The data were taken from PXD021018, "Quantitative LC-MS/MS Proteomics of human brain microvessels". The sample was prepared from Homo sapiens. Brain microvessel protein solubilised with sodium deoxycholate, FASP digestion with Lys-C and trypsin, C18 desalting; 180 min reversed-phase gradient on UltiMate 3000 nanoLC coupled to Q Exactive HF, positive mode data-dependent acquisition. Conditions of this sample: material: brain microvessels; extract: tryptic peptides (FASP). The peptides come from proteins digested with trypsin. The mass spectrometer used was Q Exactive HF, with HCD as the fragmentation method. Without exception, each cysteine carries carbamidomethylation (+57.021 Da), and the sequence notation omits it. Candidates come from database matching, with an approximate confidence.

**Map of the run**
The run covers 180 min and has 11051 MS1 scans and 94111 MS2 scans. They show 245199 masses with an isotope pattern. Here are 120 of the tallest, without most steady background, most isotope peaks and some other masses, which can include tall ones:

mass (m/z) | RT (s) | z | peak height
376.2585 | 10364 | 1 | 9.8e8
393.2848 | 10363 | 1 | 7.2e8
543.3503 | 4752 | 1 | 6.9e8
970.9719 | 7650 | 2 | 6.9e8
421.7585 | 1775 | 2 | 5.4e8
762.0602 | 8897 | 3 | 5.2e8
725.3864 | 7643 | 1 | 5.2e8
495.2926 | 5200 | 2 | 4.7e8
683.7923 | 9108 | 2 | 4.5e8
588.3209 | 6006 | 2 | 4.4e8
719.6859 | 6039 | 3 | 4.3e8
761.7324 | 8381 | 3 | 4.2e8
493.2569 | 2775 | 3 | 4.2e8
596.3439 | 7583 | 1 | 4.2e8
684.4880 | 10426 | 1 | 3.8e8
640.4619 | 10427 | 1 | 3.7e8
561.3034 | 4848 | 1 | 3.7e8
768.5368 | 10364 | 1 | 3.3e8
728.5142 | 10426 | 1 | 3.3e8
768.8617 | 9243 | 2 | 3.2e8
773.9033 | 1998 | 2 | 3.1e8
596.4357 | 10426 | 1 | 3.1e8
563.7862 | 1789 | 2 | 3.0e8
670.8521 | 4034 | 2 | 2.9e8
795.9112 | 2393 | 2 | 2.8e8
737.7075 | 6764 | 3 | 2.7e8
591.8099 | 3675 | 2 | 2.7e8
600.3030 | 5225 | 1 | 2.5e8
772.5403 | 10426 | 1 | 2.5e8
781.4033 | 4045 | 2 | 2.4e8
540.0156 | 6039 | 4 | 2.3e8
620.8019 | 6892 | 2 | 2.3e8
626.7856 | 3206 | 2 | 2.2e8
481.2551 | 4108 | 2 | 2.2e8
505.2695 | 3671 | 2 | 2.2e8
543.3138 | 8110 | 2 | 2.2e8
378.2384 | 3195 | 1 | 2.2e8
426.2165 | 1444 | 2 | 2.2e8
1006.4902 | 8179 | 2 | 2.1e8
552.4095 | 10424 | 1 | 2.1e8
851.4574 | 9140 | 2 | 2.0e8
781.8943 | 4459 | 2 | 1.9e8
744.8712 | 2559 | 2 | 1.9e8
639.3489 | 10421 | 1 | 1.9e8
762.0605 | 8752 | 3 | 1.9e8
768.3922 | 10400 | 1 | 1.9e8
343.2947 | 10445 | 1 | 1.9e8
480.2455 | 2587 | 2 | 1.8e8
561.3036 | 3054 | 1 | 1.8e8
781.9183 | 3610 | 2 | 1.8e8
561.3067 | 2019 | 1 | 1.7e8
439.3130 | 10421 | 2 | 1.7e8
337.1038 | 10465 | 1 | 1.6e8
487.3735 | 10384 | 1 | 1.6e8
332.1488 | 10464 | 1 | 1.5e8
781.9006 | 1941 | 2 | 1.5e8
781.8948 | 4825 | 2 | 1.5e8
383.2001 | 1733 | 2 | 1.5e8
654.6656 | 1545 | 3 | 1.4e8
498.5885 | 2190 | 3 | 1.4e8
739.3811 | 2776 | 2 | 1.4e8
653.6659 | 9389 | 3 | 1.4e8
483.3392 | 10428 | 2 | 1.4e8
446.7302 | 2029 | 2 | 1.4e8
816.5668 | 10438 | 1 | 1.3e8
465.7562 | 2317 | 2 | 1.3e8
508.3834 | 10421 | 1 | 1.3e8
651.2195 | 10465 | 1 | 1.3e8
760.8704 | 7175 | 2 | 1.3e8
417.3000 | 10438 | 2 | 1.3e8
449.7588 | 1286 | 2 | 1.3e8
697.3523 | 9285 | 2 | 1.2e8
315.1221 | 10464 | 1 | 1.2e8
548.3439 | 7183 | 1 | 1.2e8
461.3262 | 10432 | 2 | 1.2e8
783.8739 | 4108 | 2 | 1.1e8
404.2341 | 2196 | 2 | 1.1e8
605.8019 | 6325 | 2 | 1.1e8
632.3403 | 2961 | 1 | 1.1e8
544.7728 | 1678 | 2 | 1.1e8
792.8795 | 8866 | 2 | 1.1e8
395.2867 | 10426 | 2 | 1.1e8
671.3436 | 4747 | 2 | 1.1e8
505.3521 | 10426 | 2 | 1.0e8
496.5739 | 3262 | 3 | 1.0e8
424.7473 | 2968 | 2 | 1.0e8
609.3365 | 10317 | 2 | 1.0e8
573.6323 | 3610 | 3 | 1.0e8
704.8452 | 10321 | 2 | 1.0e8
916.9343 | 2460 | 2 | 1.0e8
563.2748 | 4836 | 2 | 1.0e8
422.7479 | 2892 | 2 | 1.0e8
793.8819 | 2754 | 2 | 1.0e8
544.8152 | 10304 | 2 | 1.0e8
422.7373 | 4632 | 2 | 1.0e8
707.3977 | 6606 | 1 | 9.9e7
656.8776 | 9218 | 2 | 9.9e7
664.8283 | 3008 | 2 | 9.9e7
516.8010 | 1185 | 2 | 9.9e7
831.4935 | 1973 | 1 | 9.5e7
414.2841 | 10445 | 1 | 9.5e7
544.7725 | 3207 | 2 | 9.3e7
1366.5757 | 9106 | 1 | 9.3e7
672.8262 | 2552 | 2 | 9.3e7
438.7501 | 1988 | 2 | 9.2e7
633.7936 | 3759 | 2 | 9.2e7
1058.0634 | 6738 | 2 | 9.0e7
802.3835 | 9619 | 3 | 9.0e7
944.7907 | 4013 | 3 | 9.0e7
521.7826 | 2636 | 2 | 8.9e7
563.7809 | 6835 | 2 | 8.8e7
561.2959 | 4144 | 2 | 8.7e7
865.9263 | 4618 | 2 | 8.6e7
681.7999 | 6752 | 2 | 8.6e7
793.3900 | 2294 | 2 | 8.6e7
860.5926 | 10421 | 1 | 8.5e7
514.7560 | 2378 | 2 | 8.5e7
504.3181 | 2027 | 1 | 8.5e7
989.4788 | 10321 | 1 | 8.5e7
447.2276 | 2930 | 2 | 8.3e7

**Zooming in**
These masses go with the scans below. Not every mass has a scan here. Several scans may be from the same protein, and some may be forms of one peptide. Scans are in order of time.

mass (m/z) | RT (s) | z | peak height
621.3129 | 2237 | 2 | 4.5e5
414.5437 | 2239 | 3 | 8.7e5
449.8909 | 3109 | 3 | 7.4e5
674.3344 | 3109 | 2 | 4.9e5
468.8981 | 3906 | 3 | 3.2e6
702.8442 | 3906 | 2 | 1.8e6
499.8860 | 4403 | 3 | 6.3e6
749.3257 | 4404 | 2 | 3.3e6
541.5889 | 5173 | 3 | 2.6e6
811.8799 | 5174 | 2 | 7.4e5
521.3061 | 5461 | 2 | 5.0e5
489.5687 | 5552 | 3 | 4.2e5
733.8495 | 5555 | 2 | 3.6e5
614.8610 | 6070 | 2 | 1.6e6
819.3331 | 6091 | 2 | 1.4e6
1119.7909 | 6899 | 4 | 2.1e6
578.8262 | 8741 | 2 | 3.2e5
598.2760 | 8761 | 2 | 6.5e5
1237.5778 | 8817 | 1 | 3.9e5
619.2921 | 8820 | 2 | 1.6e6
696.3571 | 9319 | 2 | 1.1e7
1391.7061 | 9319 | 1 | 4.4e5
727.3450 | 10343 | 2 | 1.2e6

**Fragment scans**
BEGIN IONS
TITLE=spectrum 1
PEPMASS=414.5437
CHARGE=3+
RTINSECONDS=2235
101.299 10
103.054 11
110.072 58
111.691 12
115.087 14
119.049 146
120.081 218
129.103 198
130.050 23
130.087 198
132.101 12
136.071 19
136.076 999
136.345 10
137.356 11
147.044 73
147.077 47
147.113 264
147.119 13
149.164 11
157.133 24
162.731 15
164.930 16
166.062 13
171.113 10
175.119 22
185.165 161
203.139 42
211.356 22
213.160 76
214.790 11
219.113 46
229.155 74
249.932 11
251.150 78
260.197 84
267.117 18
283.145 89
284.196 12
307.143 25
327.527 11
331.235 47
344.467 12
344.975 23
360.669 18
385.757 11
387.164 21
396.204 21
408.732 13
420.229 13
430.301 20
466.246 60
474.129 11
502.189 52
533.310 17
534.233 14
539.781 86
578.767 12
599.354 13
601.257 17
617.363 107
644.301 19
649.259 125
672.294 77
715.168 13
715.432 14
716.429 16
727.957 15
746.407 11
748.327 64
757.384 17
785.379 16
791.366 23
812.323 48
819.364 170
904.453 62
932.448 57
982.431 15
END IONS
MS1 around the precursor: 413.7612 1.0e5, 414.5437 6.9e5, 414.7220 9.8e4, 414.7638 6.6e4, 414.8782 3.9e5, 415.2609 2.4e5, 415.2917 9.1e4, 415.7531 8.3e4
Leading candidate: YFDRDDVALK
Match confidence: 0.99
Source protein: Ferritin heavy chain (FTH1, P02794)
Fragment assignments: immonium Y = 136.076; y1 = 147.113; immonium F = 120.081; y1-H2O = 129.103; y1-NH3 = 130.087; a2 = 283.145; y9^2 = 539.781; y2 = 260.197; y8^2 = 466.246; int(DRDD) = 502.189; b6 = 812.323; y3 = 331.235; int(DRD) = 387.164; y4 = 430.301; b8 = 982.431; int(FDRD) = 534.233; y7^2 = 408.732; int(VAL) = 284.196; int(VA) = 171.113

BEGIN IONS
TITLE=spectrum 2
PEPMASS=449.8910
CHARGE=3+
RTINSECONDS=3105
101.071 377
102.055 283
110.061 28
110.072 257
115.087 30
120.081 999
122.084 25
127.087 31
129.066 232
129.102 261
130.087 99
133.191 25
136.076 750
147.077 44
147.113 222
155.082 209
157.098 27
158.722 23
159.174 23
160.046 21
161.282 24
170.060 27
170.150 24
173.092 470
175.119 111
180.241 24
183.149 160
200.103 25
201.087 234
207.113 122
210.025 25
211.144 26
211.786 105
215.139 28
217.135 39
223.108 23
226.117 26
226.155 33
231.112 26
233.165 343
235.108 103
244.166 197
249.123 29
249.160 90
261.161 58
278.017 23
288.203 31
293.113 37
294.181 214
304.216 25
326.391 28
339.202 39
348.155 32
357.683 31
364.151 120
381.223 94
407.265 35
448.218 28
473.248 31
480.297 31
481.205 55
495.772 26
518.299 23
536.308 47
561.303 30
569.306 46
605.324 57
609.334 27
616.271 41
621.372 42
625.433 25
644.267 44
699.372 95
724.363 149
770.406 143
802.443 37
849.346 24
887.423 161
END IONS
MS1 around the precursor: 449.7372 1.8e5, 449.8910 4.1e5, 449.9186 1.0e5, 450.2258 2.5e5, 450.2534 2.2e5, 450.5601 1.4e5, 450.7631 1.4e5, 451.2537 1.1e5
Leading candidate: AEFLYDEVHPK
Match confidence: 0.99
Source protein: Twinfilin-2 (TWF2, Q6IBS0)
Fragment assignments: immonium F = 120.081; immonium Y = 136.076; a2 = 173.092; int(FL-CO) = 233.165; immonium E = 102.055; y1-H2O = 129.102; immonium H = 110.072; b2 = 201.087; y1 = 147.113; y2 = 244.166; y7 = 887.423; y6 = 724.363; y1-NH3 = 130.087; y3 = 381.223; int(FL) = 261.161; int(DEVH) = 481.205; y2-H2O = 226.155; b3 = 348.155; y4 = 480.297; y5 = 609.334

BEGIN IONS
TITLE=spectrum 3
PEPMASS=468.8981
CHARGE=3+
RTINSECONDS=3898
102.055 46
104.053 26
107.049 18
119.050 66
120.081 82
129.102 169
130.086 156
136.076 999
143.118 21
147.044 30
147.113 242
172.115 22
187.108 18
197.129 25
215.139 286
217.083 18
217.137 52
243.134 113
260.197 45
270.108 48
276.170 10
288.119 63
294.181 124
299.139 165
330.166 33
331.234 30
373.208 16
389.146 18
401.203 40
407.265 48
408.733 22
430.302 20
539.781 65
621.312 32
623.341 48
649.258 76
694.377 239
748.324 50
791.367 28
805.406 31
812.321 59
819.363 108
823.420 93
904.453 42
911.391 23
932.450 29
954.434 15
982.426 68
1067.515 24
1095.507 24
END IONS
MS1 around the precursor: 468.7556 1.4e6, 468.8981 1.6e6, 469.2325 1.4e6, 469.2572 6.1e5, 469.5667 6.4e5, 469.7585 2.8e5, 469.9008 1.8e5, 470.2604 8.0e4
Compared with scan 1, this peptide measures about 163.06 Da heavier. Shared peaks include scan 1's y1, y2, y3, y4, y7^2 and y9^2.
Leading candidate: YYFDRDDVALK
Match confidence: 0.99
Source protein: Ferritin heavy chain (FTH1, P02794)
Fragment assignments: immonium Y = 136.076; y1 = 147.113; y1-H2O = 129.102; a2 = 299.139; y1-NH3 = 130.086; immonium F = 120.081; y9^2 = 539.781; y2 = 260.197; y10^2 = 621.312; y3 = 331.234; y7^2 = 408.733; y4 = 430.302

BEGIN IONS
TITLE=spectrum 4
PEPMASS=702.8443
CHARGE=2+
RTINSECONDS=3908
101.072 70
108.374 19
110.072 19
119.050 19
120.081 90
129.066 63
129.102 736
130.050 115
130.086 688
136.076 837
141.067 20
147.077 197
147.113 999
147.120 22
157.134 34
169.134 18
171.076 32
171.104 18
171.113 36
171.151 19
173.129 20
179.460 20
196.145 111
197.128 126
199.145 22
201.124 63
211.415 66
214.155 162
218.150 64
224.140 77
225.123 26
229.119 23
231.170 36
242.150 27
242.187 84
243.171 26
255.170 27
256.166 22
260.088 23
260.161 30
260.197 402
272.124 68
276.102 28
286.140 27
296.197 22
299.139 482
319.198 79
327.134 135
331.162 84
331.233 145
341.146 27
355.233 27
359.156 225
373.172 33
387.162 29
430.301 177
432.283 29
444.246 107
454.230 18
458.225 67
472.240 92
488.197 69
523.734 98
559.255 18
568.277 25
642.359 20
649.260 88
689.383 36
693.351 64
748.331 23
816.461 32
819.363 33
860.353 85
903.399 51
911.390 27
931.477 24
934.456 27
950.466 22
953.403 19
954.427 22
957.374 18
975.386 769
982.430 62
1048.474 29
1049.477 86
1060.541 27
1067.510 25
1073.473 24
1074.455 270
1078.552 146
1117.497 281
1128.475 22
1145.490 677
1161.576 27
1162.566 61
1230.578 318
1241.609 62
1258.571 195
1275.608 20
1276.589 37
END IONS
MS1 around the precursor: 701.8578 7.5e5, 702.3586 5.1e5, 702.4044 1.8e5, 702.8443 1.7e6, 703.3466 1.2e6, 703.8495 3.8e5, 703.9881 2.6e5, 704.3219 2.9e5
Same neutral mass as scan 3, in a different charge state and at about the same time. Shared peaks include scan 3's y1, y2, y3 and y4.
Leading candidate: YYFDRDDVALK
Match confidence: 0.99
Source protein: Ferritin heavy chain (FTH1, P02794)
Fragment assignments: y1 = 147.113; immonium Y = 136.076; b7 = 975.386; y1-H2O = 129.102; y1-NH3 = 130.086; b9 = 1145.490; a2 = 299.139; y2 = 260.197; a10 = 1230.578; a9 = 1117.497; b8 = 1074.455; b10 = 1258.571; y4 = 430.301; y9 = 1078.552; y3 = 331.233; b2 = 327.134; immonium F = 120.081; b6 = 860.353; y2-H2O = 242.187; b7^2 = 488.197; y10 = 1241.609; int(VA) = 171.113; b5^2 = 373.172; y7 = 816.461; int(DRD) = 387.162; int(DVA) = 286.140; y9-H2O = 1060.541; y2-NH3 = 243.171; y8 = 931.477; b9-NH3 = 1128.475; b7-H2O = 957.374

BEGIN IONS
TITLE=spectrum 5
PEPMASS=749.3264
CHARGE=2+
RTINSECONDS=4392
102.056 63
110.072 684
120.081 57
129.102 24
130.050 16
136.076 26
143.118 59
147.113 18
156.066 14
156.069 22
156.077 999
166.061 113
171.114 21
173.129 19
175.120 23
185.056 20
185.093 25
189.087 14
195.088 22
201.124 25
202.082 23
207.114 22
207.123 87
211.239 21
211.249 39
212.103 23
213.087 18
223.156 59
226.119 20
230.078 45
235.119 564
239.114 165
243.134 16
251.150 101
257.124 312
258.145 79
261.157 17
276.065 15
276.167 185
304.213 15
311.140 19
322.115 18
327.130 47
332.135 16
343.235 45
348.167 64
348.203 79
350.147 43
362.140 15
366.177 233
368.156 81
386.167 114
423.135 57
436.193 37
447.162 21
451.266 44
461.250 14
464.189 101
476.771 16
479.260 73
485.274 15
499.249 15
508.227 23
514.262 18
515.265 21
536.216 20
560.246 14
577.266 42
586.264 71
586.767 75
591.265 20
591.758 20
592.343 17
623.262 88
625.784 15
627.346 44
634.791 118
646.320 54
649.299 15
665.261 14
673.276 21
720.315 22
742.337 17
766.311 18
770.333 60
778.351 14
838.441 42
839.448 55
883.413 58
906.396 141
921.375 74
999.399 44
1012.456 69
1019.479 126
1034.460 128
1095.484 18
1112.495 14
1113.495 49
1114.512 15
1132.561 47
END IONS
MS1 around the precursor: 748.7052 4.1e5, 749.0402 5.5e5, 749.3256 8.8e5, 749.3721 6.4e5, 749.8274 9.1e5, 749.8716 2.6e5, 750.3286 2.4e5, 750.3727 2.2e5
Leading candidate: NDPHLCDFIETH
Match confidence: 0.99
Source protein: Ferritin heavy chain (FTH1, P02794)
Fragment assignments: y1 = 156.077; immonium H = 110.072; int(PH) = 235.119; y2 = 257.124; y2-H2O = 239.114; y8 = 1034.460; y10^2 = 634.791; y3 = 386.167; int(HL) = 251.150; b4 = 464.189; int(PHLCD) = 623.262; int(PH-CO) = 207.123; y3-H2O = 368.156; int(PHL) = 348.203; y9^2 M+1 = 586.767; y7 = 921.375; y9^2 = 586.264; immonium E = 102.056; int(PHLCDF) = 770.333; int(HL-CO) = 223.156; int(CDF) = 423.135; immonium F = 120.081; y5 = 646.320; b3 = 327.130; b2 = 230.078; b8 = 999.399; int(DPH) = 350.147; a4 = 436.193; int(DP-CO) = 185.093; a2 = 202.082; b4-NH3 = 447.162; int(LCDF) = 536.216; int(DP) = 213.087; int(FI) = 261.157; int(IE) = 243.134; y10-H2O^2 = 625.784; y4 = 499.249; int(CD) = 276.065; b5-NH3 = 560.246

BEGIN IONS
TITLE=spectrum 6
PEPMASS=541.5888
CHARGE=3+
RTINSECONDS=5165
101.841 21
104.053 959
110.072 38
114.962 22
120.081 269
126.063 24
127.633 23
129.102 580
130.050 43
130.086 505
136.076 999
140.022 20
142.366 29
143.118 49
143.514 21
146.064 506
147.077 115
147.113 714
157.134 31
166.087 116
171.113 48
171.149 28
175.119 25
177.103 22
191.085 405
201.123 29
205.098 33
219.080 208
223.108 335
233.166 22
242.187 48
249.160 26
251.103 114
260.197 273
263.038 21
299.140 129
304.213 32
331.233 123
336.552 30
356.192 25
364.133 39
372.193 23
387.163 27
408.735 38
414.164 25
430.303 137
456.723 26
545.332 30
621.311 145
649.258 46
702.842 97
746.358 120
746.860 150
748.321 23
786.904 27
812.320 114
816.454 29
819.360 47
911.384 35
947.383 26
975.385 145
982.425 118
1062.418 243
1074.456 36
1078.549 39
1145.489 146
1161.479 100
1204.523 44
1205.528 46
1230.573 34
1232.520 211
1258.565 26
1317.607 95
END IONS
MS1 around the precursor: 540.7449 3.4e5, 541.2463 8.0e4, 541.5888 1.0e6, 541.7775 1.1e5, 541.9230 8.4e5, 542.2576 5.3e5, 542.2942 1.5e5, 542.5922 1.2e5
Relative to scan 4, this peptide measures about 218.07 Da heavier. The peaks in common include that scan's y1, y2, y3, y4, y7 and y9.
Leading candidate: MSYYFDRDDVALK
Match confidence: 0.99
Source protein: Ferritin heavy chain (FTH1, P02794)
Fragment assignments: immonium Y = 136.076; immonium M = 104.053; y1 = 147.113; y1-H2O = 129.102; y1-NH3 = 130.086; a2 = 191.085; int(SY-CO) = 223.108; y2 = 260.197; immonium F = 120.081; b2 = 219.080; y12^2 M+1 = 746.860; y10^2 = 621.311; y4 = 430.303; y3 = 331.233; y12^2 = 746.358; int(SY) = 251.103; y11^2 = 702.842; int(VA-CO) = 143.118; int(VA) = 171.113; y2-H2O = 242.187; y9 = 1078.549; b3-H2O = 364.133; y7^2 = 408.735; y5 = 545.332; y7 = 816.454; int(DRD) = 387.163; int(SYY) = 414.164

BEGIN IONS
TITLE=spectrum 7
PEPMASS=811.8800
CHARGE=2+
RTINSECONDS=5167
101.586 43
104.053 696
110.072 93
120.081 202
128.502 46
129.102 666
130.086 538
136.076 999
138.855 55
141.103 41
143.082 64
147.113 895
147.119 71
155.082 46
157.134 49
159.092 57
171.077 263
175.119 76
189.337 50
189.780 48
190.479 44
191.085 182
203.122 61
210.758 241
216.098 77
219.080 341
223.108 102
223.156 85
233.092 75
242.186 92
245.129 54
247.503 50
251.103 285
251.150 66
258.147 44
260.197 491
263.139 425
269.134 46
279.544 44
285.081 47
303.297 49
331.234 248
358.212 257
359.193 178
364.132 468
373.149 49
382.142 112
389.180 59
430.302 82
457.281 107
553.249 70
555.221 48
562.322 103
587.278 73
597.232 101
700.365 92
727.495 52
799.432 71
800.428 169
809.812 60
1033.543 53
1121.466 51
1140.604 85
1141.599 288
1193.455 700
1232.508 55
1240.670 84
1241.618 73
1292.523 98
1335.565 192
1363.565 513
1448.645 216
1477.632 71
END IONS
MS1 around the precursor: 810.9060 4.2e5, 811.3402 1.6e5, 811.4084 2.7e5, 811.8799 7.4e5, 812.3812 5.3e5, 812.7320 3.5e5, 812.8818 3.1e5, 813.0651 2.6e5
Same neutral mass as scan 6, in a different charge state and at about the same time. Recurring here: that scan's b2, y1, y2, y3 and y4.
Leading candidate: MSYYFDRDDVALK
Match confidence: 0.99
Source protein: Ferritin heavy chain (FTH1, P02794)
Fragment assignments: immonium Y = 136.076; y1 = 147.113; b9 = 1193.455; immonium M = 104.053; y1-H2O = 129.102; y1-NH3 = 130.086; b11 = 1363.565; y2 = 260.197; b3-H2O = 364.132; b2 = 219.080; int(SY) = 251.103; y3 = 331.234; immonium F = 120.081; a11 = 1335.565; a2 = 191.085; b3 = 382.142; int(SY-CO) = 223.108; b9^2 = 597.232; b10 = 1292.523; y2-H2O = 242.186; y4 = 430.302; int(SY-H2O) = 233.092; y10 = 1241.618; y7-NH3 = 799.432

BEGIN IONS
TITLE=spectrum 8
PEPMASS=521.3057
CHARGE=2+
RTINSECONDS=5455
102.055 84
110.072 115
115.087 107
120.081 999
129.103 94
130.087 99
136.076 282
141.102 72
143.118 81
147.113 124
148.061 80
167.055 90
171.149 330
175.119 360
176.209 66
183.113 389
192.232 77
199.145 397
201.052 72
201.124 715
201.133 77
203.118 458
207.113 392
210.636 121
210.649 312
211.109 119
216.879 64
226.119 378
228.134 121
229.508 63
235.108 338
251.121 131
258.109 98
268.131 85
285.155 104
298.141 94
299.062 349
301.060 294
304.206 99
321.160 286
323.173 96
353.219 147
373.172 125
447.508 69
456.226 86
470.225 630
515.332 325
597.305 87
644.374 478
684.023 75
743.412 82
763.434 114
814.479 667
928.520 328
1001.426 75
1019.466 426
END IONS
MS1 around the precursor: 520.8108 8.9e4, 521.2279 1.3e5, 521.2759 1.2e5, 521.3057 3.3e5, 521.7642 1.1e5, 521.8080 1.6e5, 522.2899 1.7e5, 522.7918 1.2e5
Leading candidate: LNGLENILR
Match confidence: 0.99
Source protein: Importin subunit alpha-5 (KPNA1, P52294) (or a close relative)
Fragment assignments: y7 = 814.479; y5 = 644.374; y1 = 175.119; y8 = 928.520; y4 = 515.332; b2 = 228.134; b2-NH3 = 211.109; b3 = 285.155; b3-NH3 = 268.131; immonium E = 102.055

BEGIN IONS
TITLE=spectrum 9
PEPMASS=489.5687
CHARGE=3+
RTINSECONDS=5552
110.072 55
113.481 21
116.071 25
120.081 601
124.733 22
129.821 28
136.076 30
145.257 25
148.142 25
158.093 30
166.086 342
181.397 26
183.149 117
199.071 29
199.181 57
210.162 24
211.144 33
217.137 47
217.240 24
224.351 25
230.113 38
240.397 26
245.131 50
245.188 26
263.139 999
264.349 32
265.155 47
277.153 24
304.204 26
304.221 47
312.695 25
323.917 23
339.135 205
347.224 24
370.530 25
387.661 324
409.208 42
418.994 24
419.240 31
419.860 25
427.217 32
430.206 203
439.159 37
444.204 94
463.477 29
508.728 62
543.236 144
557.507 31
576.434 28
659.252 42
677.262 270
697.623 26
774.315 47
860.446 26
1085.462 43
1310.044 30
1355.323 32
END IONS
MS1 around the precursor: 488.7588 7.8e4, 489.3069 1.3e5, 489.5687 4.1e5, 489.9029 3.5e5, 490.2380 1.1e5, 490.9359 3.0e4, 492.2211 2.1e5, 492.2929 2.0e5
Leading candidate: HTHEGDPLESVVF
Match confidence: 0.99
Source protein: Twinfilin-2 (TWF2, Q6IBS0)
Fragment assignments: immonium F = 120.081; y1 = 166.086; b7^2 = 387.661; b6 = 677.262; b6^2 = 339.135; b10-H2O^2 = 543.236; int(PL-CO) = 183.149; b8^2 = 444.204; b9^2 = 508.728; immonium H = 110.072; y2 = 265.155; b7 = 774.315; b10-H2O = 1085.462; b6-H2O = 659.252; int(HEGD) = 439.159; int(PL) = 211.144; int(PLES) = 427.217

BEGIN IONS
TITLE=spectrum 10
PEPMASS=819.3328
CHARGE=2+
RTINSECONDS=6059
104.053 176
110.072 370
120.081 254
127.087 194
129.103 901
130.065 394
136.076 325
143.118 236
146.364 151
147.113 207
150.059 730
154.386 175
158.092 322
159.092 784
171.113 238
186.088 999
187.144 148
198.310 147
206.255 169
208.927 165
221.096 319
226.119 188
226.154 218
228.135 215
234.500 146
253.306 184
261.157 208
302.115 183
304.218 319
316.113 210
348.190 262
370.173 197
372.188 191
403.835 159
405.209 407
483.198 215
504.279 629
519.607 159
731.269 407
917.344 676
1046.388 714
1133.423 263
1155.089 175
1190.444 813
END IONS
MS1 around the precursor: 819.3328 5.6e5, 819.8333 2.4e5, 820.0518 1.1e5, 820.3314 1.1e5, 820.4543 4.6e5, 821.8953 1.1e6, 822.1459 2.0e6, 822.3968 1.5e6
Leading candidate: KPDCDDWESGLNAM
Match confidence: 0.99
Source protein: Ferritin heavy chain (FTH1, P02794)
Fragment assignments: b10 = 1190.444; immonium W = 159.092; y1 = 150.059; b8 = 1046.388; b7 = 917.344; b6 = 731.269; y2 = 221.096; b9 = 1133.423; b2 = 226.154; b4-H2O = 483.198; int(SGLN) = 372.188; immonium M = 104.053

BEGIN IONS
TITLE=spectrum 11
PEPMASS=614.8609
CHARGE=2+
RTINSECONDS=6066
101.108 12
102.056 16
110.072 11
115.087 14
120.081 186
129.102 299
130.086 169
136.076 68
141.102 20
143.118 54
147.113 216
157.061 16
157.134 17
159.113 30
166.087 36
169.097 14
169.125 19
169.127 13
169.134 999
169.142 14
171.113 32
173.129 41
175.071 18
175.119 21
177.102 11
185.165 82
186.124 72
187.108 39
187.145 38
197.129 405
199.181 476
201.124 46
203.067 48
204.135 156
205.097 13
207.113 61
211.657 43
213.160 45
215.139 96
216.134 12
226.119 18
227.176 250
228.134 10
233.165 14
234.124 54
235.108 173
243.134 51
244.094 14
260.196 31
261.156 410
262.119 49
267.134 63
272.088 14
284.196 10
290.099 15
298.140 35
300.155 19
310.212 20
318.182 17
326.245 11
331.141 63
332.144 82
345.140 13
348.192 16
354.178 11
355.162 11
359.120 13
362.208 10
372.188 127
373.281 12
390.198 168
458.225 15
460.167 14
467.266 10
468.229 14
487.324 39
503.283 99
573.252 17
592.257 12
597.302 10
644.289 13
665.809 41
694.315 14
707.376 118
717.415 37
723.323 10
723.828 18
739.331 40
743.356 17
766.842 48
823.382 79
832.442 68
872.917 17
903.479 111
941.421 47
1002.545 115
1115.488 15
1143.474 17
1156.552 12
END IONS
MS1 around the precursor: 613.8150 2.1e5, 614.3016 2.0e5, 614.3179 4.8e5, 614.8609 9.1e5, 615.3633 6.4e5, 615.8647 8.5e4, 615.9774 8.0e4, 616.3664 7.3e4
Leading candidate: LIVADTENLLK
Match confidence: 0.99
Source protein: Dolichyl-diphosphooligosaccharide--protein glycosyltransferase 48 kDa subunit (DDOST, P39656)
Fragment assignments: a2 = 199.181; y1-H2O = 129.102; b2 = 227.176; y1 = 147.113; y1-NH3 = 130.086; y9 = 1002.545; y8 = 903.479; y7 = 832.442; y4 = 487.324; y6 = 717.415; y2 = 260.196; immonium E = 102.056; int(TENL) = 458.225; int(DTEN) = 460.167; int(TEN) = 345.140; y3 = 373.281; immonium K = 101.108; b3 = 326.245; int(IVA) = 284.196

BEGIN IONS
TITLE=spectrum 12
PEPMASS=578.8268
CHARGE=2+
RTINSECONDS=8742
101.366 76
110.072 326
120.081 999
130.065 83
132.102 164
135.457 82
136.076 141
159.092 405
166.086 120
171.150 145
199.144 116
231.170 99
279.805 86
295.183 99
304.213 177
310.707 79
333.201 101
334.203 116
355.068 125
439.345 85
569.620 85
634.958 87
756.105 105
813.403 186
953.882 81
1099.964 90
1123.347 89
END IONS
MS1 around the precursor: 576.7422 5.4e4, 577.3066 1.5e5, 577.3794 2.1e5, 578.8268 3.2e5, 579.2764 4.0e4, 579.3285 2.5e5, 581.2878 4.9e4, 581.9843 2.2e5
Leading candidate: VVIEDEQLVL
Match confidence: 0.85
Source protein: Twinfilin-2 (TWF2, Q6IBS0)
Fragment assignments: b7 = 813.403; y1 = 132.102; a2 = 171.150; b2 = 199.144; y2 = 231.170

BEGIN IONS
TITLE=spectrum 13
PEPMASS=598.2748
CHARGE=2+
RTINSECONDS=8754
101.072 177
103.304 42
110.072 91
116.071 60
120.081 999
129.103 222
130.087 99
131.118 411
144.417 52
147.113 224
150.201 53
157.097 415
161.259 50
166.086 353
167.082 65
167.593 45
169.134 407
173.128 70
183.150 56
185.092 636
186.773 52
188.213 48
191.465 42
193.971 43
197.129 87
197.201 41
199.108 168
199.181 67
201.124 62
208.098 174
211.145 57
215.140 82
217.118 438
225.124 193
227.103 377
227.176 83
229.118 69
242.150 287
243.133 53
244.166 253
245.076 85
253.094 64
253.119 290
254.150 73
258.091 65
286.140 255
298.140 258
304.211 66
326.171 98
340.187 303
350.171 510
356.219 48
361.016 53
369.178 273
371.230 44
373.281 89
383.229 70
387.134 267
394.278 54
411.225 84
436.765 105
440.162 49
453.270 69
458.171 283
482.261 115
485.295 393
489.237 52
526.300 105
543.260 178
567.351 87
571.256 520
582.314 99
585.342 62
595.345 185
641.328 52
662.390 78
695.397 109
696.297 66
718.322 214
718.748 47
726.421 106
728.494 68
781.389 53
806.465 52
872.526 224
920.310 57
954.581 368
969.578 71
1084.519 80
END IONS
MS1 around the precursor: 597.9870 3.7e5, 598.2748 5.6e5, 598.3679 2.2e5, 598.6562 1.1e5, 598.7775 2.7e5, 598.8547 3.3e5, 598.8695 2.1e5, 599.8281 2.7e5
Leading candidate: CPEALFQPSF
Match confidence: 0.50
Also possible: CPEAIFQPSF, probability 0.50
Source protein: Actin, cytoplasmic 2 (ACTG1, P63261) (or a close relative)
Fragment assignments, assuming the first: immonium F = 120.081; b5 = 571.256; y3 = 350.171; y1 = 166.086; y2 = 253.119; b4 = 458.171; b3 = 387.134; int(PEA) = 298.140; b6 = 718.322; a5 = 543.260; immonium Q = 101.072; int(PEAL) = 411.225; b2 = 258.091; b4-H2O = 440.162

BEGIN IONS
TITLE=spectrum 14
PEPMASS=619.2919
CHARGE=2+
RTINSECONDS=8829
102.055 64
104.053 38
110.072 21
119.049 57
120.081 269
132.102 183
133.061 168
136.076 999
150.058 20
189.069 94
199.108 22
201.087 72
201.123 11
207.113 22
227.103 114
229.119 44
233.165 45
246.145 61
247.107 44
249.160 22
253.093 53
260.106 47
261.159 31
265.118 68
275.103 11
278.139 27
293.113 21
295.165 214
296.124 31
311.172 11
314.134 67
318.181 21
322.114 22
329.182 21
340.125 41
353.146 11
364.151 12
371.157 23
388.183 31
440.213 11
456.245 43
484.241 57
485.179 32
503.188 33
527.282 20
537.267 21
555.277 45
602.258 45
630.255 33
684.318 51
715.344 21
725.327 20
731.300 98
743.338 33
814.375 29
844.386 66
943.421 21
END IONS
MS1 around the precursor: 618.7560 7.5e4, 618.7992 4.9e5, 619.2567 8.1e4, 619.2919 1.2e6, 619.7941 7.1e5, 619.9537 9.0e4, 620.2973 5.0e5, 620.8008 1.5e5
Leading candidate: MGAPESGLAEYL
Match confidence: 0.99
Source protein: Ferritin heavy chain (FTH1, P02794)
Fragment assignments: immonium Y = 136.076; y2 = 295.165; y1 = 132.102; int(PE) = 227.103; b2 = 189.069; int(AE) = 201.087; int(EY-CO) = 265.118; int(PES) = 314.134; immonium E = 102.055; int(PESGL) = 484.241; b3 = 260.106; int(PESGLA) = 555.277; a7 = 602.258; immonium M = 104.053; b8 = 743.338; b7 = 630.255; int(PES-H2O) = 296.124; b9 = 814.375; int(PESG) = 371.157; int(PE-CO) = 199.108; int(EY) = 293.113; a8 = 715.344; b10 = 943.421; int(SGLA) = 329.182; b8-H2O = 725.327; int(AEY) = 364.151; int(EY-H2O) = 275.103

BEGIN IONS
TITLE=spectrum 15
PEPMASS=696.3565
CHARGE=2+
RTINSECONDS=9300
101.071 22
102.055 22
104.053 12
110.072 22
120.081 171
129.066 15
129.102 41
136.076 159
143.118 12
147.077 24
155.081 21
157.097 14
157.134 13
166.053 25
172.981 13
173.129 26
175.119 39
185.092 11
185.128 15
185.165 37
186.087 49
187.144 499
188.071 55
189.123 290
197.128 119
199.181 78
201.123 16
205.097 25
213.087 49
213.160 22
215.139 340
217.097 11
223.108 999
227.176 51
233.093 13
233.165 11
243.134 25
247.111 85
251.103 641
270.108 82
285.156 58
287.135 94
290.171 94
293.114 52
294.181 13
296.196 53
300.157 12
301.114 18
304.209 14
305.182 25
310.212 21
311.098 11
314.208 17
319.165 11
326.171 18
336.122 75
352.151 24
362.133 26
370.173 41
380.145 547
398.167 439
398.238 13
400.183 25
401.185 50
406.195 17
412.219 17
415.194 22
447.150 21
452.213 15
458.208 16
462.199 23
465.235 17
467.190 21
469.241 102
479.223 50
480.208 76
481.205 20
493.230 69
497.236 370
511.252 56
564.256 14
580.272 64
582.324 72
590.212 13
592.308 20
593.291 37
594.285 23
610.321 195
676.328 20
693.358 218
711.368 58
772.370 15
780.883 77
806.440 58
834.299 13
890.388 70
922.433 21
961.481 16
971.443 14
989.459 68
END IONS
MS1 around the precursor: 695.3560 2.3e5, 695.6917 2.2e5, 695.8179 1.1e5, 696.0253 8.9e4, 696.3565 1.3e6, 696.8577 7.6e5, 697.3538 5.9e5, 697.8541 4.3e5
Leading candidate: SYELPDGQVITIG
Match confidence: 0.99
Source protein: Actin, cytoplasmic 2 (ACTG1, P63261) (or a close relative)
Fragment assignments: a2 = 223.108; b2 = 251.103; b3 = 380.145; int(PDGQ) = 398.167; int(PDGQV) = 497.236; y2 = 189.123; int(PDGQVI) = 610.321; immonium Y = 136.076; y3 = 290.171; int(PDG) = 270.108; b8 = 890.388; b4 = 493.230; b9 = 989.459; int(GQV) = 285.156; int(VIT-H2O) = 296.196; b3-H2O = 362.133; int(DGQV) = 400.183; a3 = 352.151; immonium E = 102.055; immonium Q = 101.071; int(LPD) = 326.171; int(DGQ) = 301.114; int(YEL) = 406.195; int(VIT) = 314.208; a4 = 465.235; b9-H2O = 971.443; int(GQVI) = 398.238; b2-H2O = 233.093

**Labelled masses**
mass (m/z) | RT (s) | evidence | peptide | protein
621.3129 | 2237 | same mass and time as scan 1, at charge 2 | YFDRDDVALK | FTH1
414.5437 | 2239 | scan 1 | YFDRDDVALK | FTH1
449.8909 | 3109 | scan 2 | AEFLYDEVHPK | TWF2
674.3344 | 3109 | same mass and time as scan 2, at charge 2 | AEFLYDEVHPK | TWF2
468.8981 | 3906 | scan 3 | YYFDRDDVALK | FTH1
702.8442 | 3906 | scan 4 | YYFDRDDVALK | FTH1
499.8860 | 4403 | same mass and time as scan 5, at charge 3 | NDPHLCDFIETH | FTH1
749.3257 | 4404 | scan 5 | NDPHLCDFIETH | FTH1
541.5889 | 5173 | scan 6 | MSYYFDRDDVALK | FTH1
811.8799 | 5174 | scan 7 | MSYYFDRDDVALK | FTH1
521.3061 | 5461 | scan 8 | LNGLENILR | KPNA1 (or a close relative)
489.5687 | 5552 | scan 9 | HTHEGDPLESVVF | TWF2
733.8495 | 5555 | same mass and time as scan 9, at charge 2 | HTHEGDPLESVVF | TWF2
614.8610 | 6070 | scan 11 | LIVADTENLLK | DDOST
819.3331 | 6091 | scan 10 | KPDCDDWESGLNAM | FTH1
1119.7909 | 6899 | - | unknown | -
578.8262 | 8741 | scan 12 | VVIEDEQLVL | TWF2
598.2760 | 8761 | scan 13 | CPEALFQPSF (I or L uncertain) | ACTG1 (or a close relative)
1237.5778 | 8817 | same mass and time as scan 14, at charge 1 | MGAPESGLAEYL | FTH1
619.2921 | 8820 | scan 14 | MGAPESGLAEYL | FTH1
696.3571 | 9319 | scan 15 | SYELPDGQVITIG | ACTG1 (or a close relative)
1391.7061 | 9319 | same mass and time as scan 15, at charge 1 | SYELPDGQVITIG | ACTG1 (or a close relative)
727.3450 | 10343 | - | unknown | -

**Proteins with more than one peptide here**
- Scans 1, 3, 4, 5, 6, 7, 10 and 14: 6 peptides of Ferritin heavy chain (FTH1, P02794). These scans cover residues 38-50, 88-101, 126-137 and 159-170 of its 183 residues.
- Scans 2, 9 and 12: 3 peptides of Twinfilin-2 (TWF2, Q6IBS0). These scans cover residues 30-39, 243-255 and 305-315 of its 349 residues.
- Scans 13 and 15: 2 peptides of Actin, cytoplasmic 2 (ACTG1, P63261). These scans cover residues 239-251 and 257-266 of its 375 residues. Each could also come from a close relative.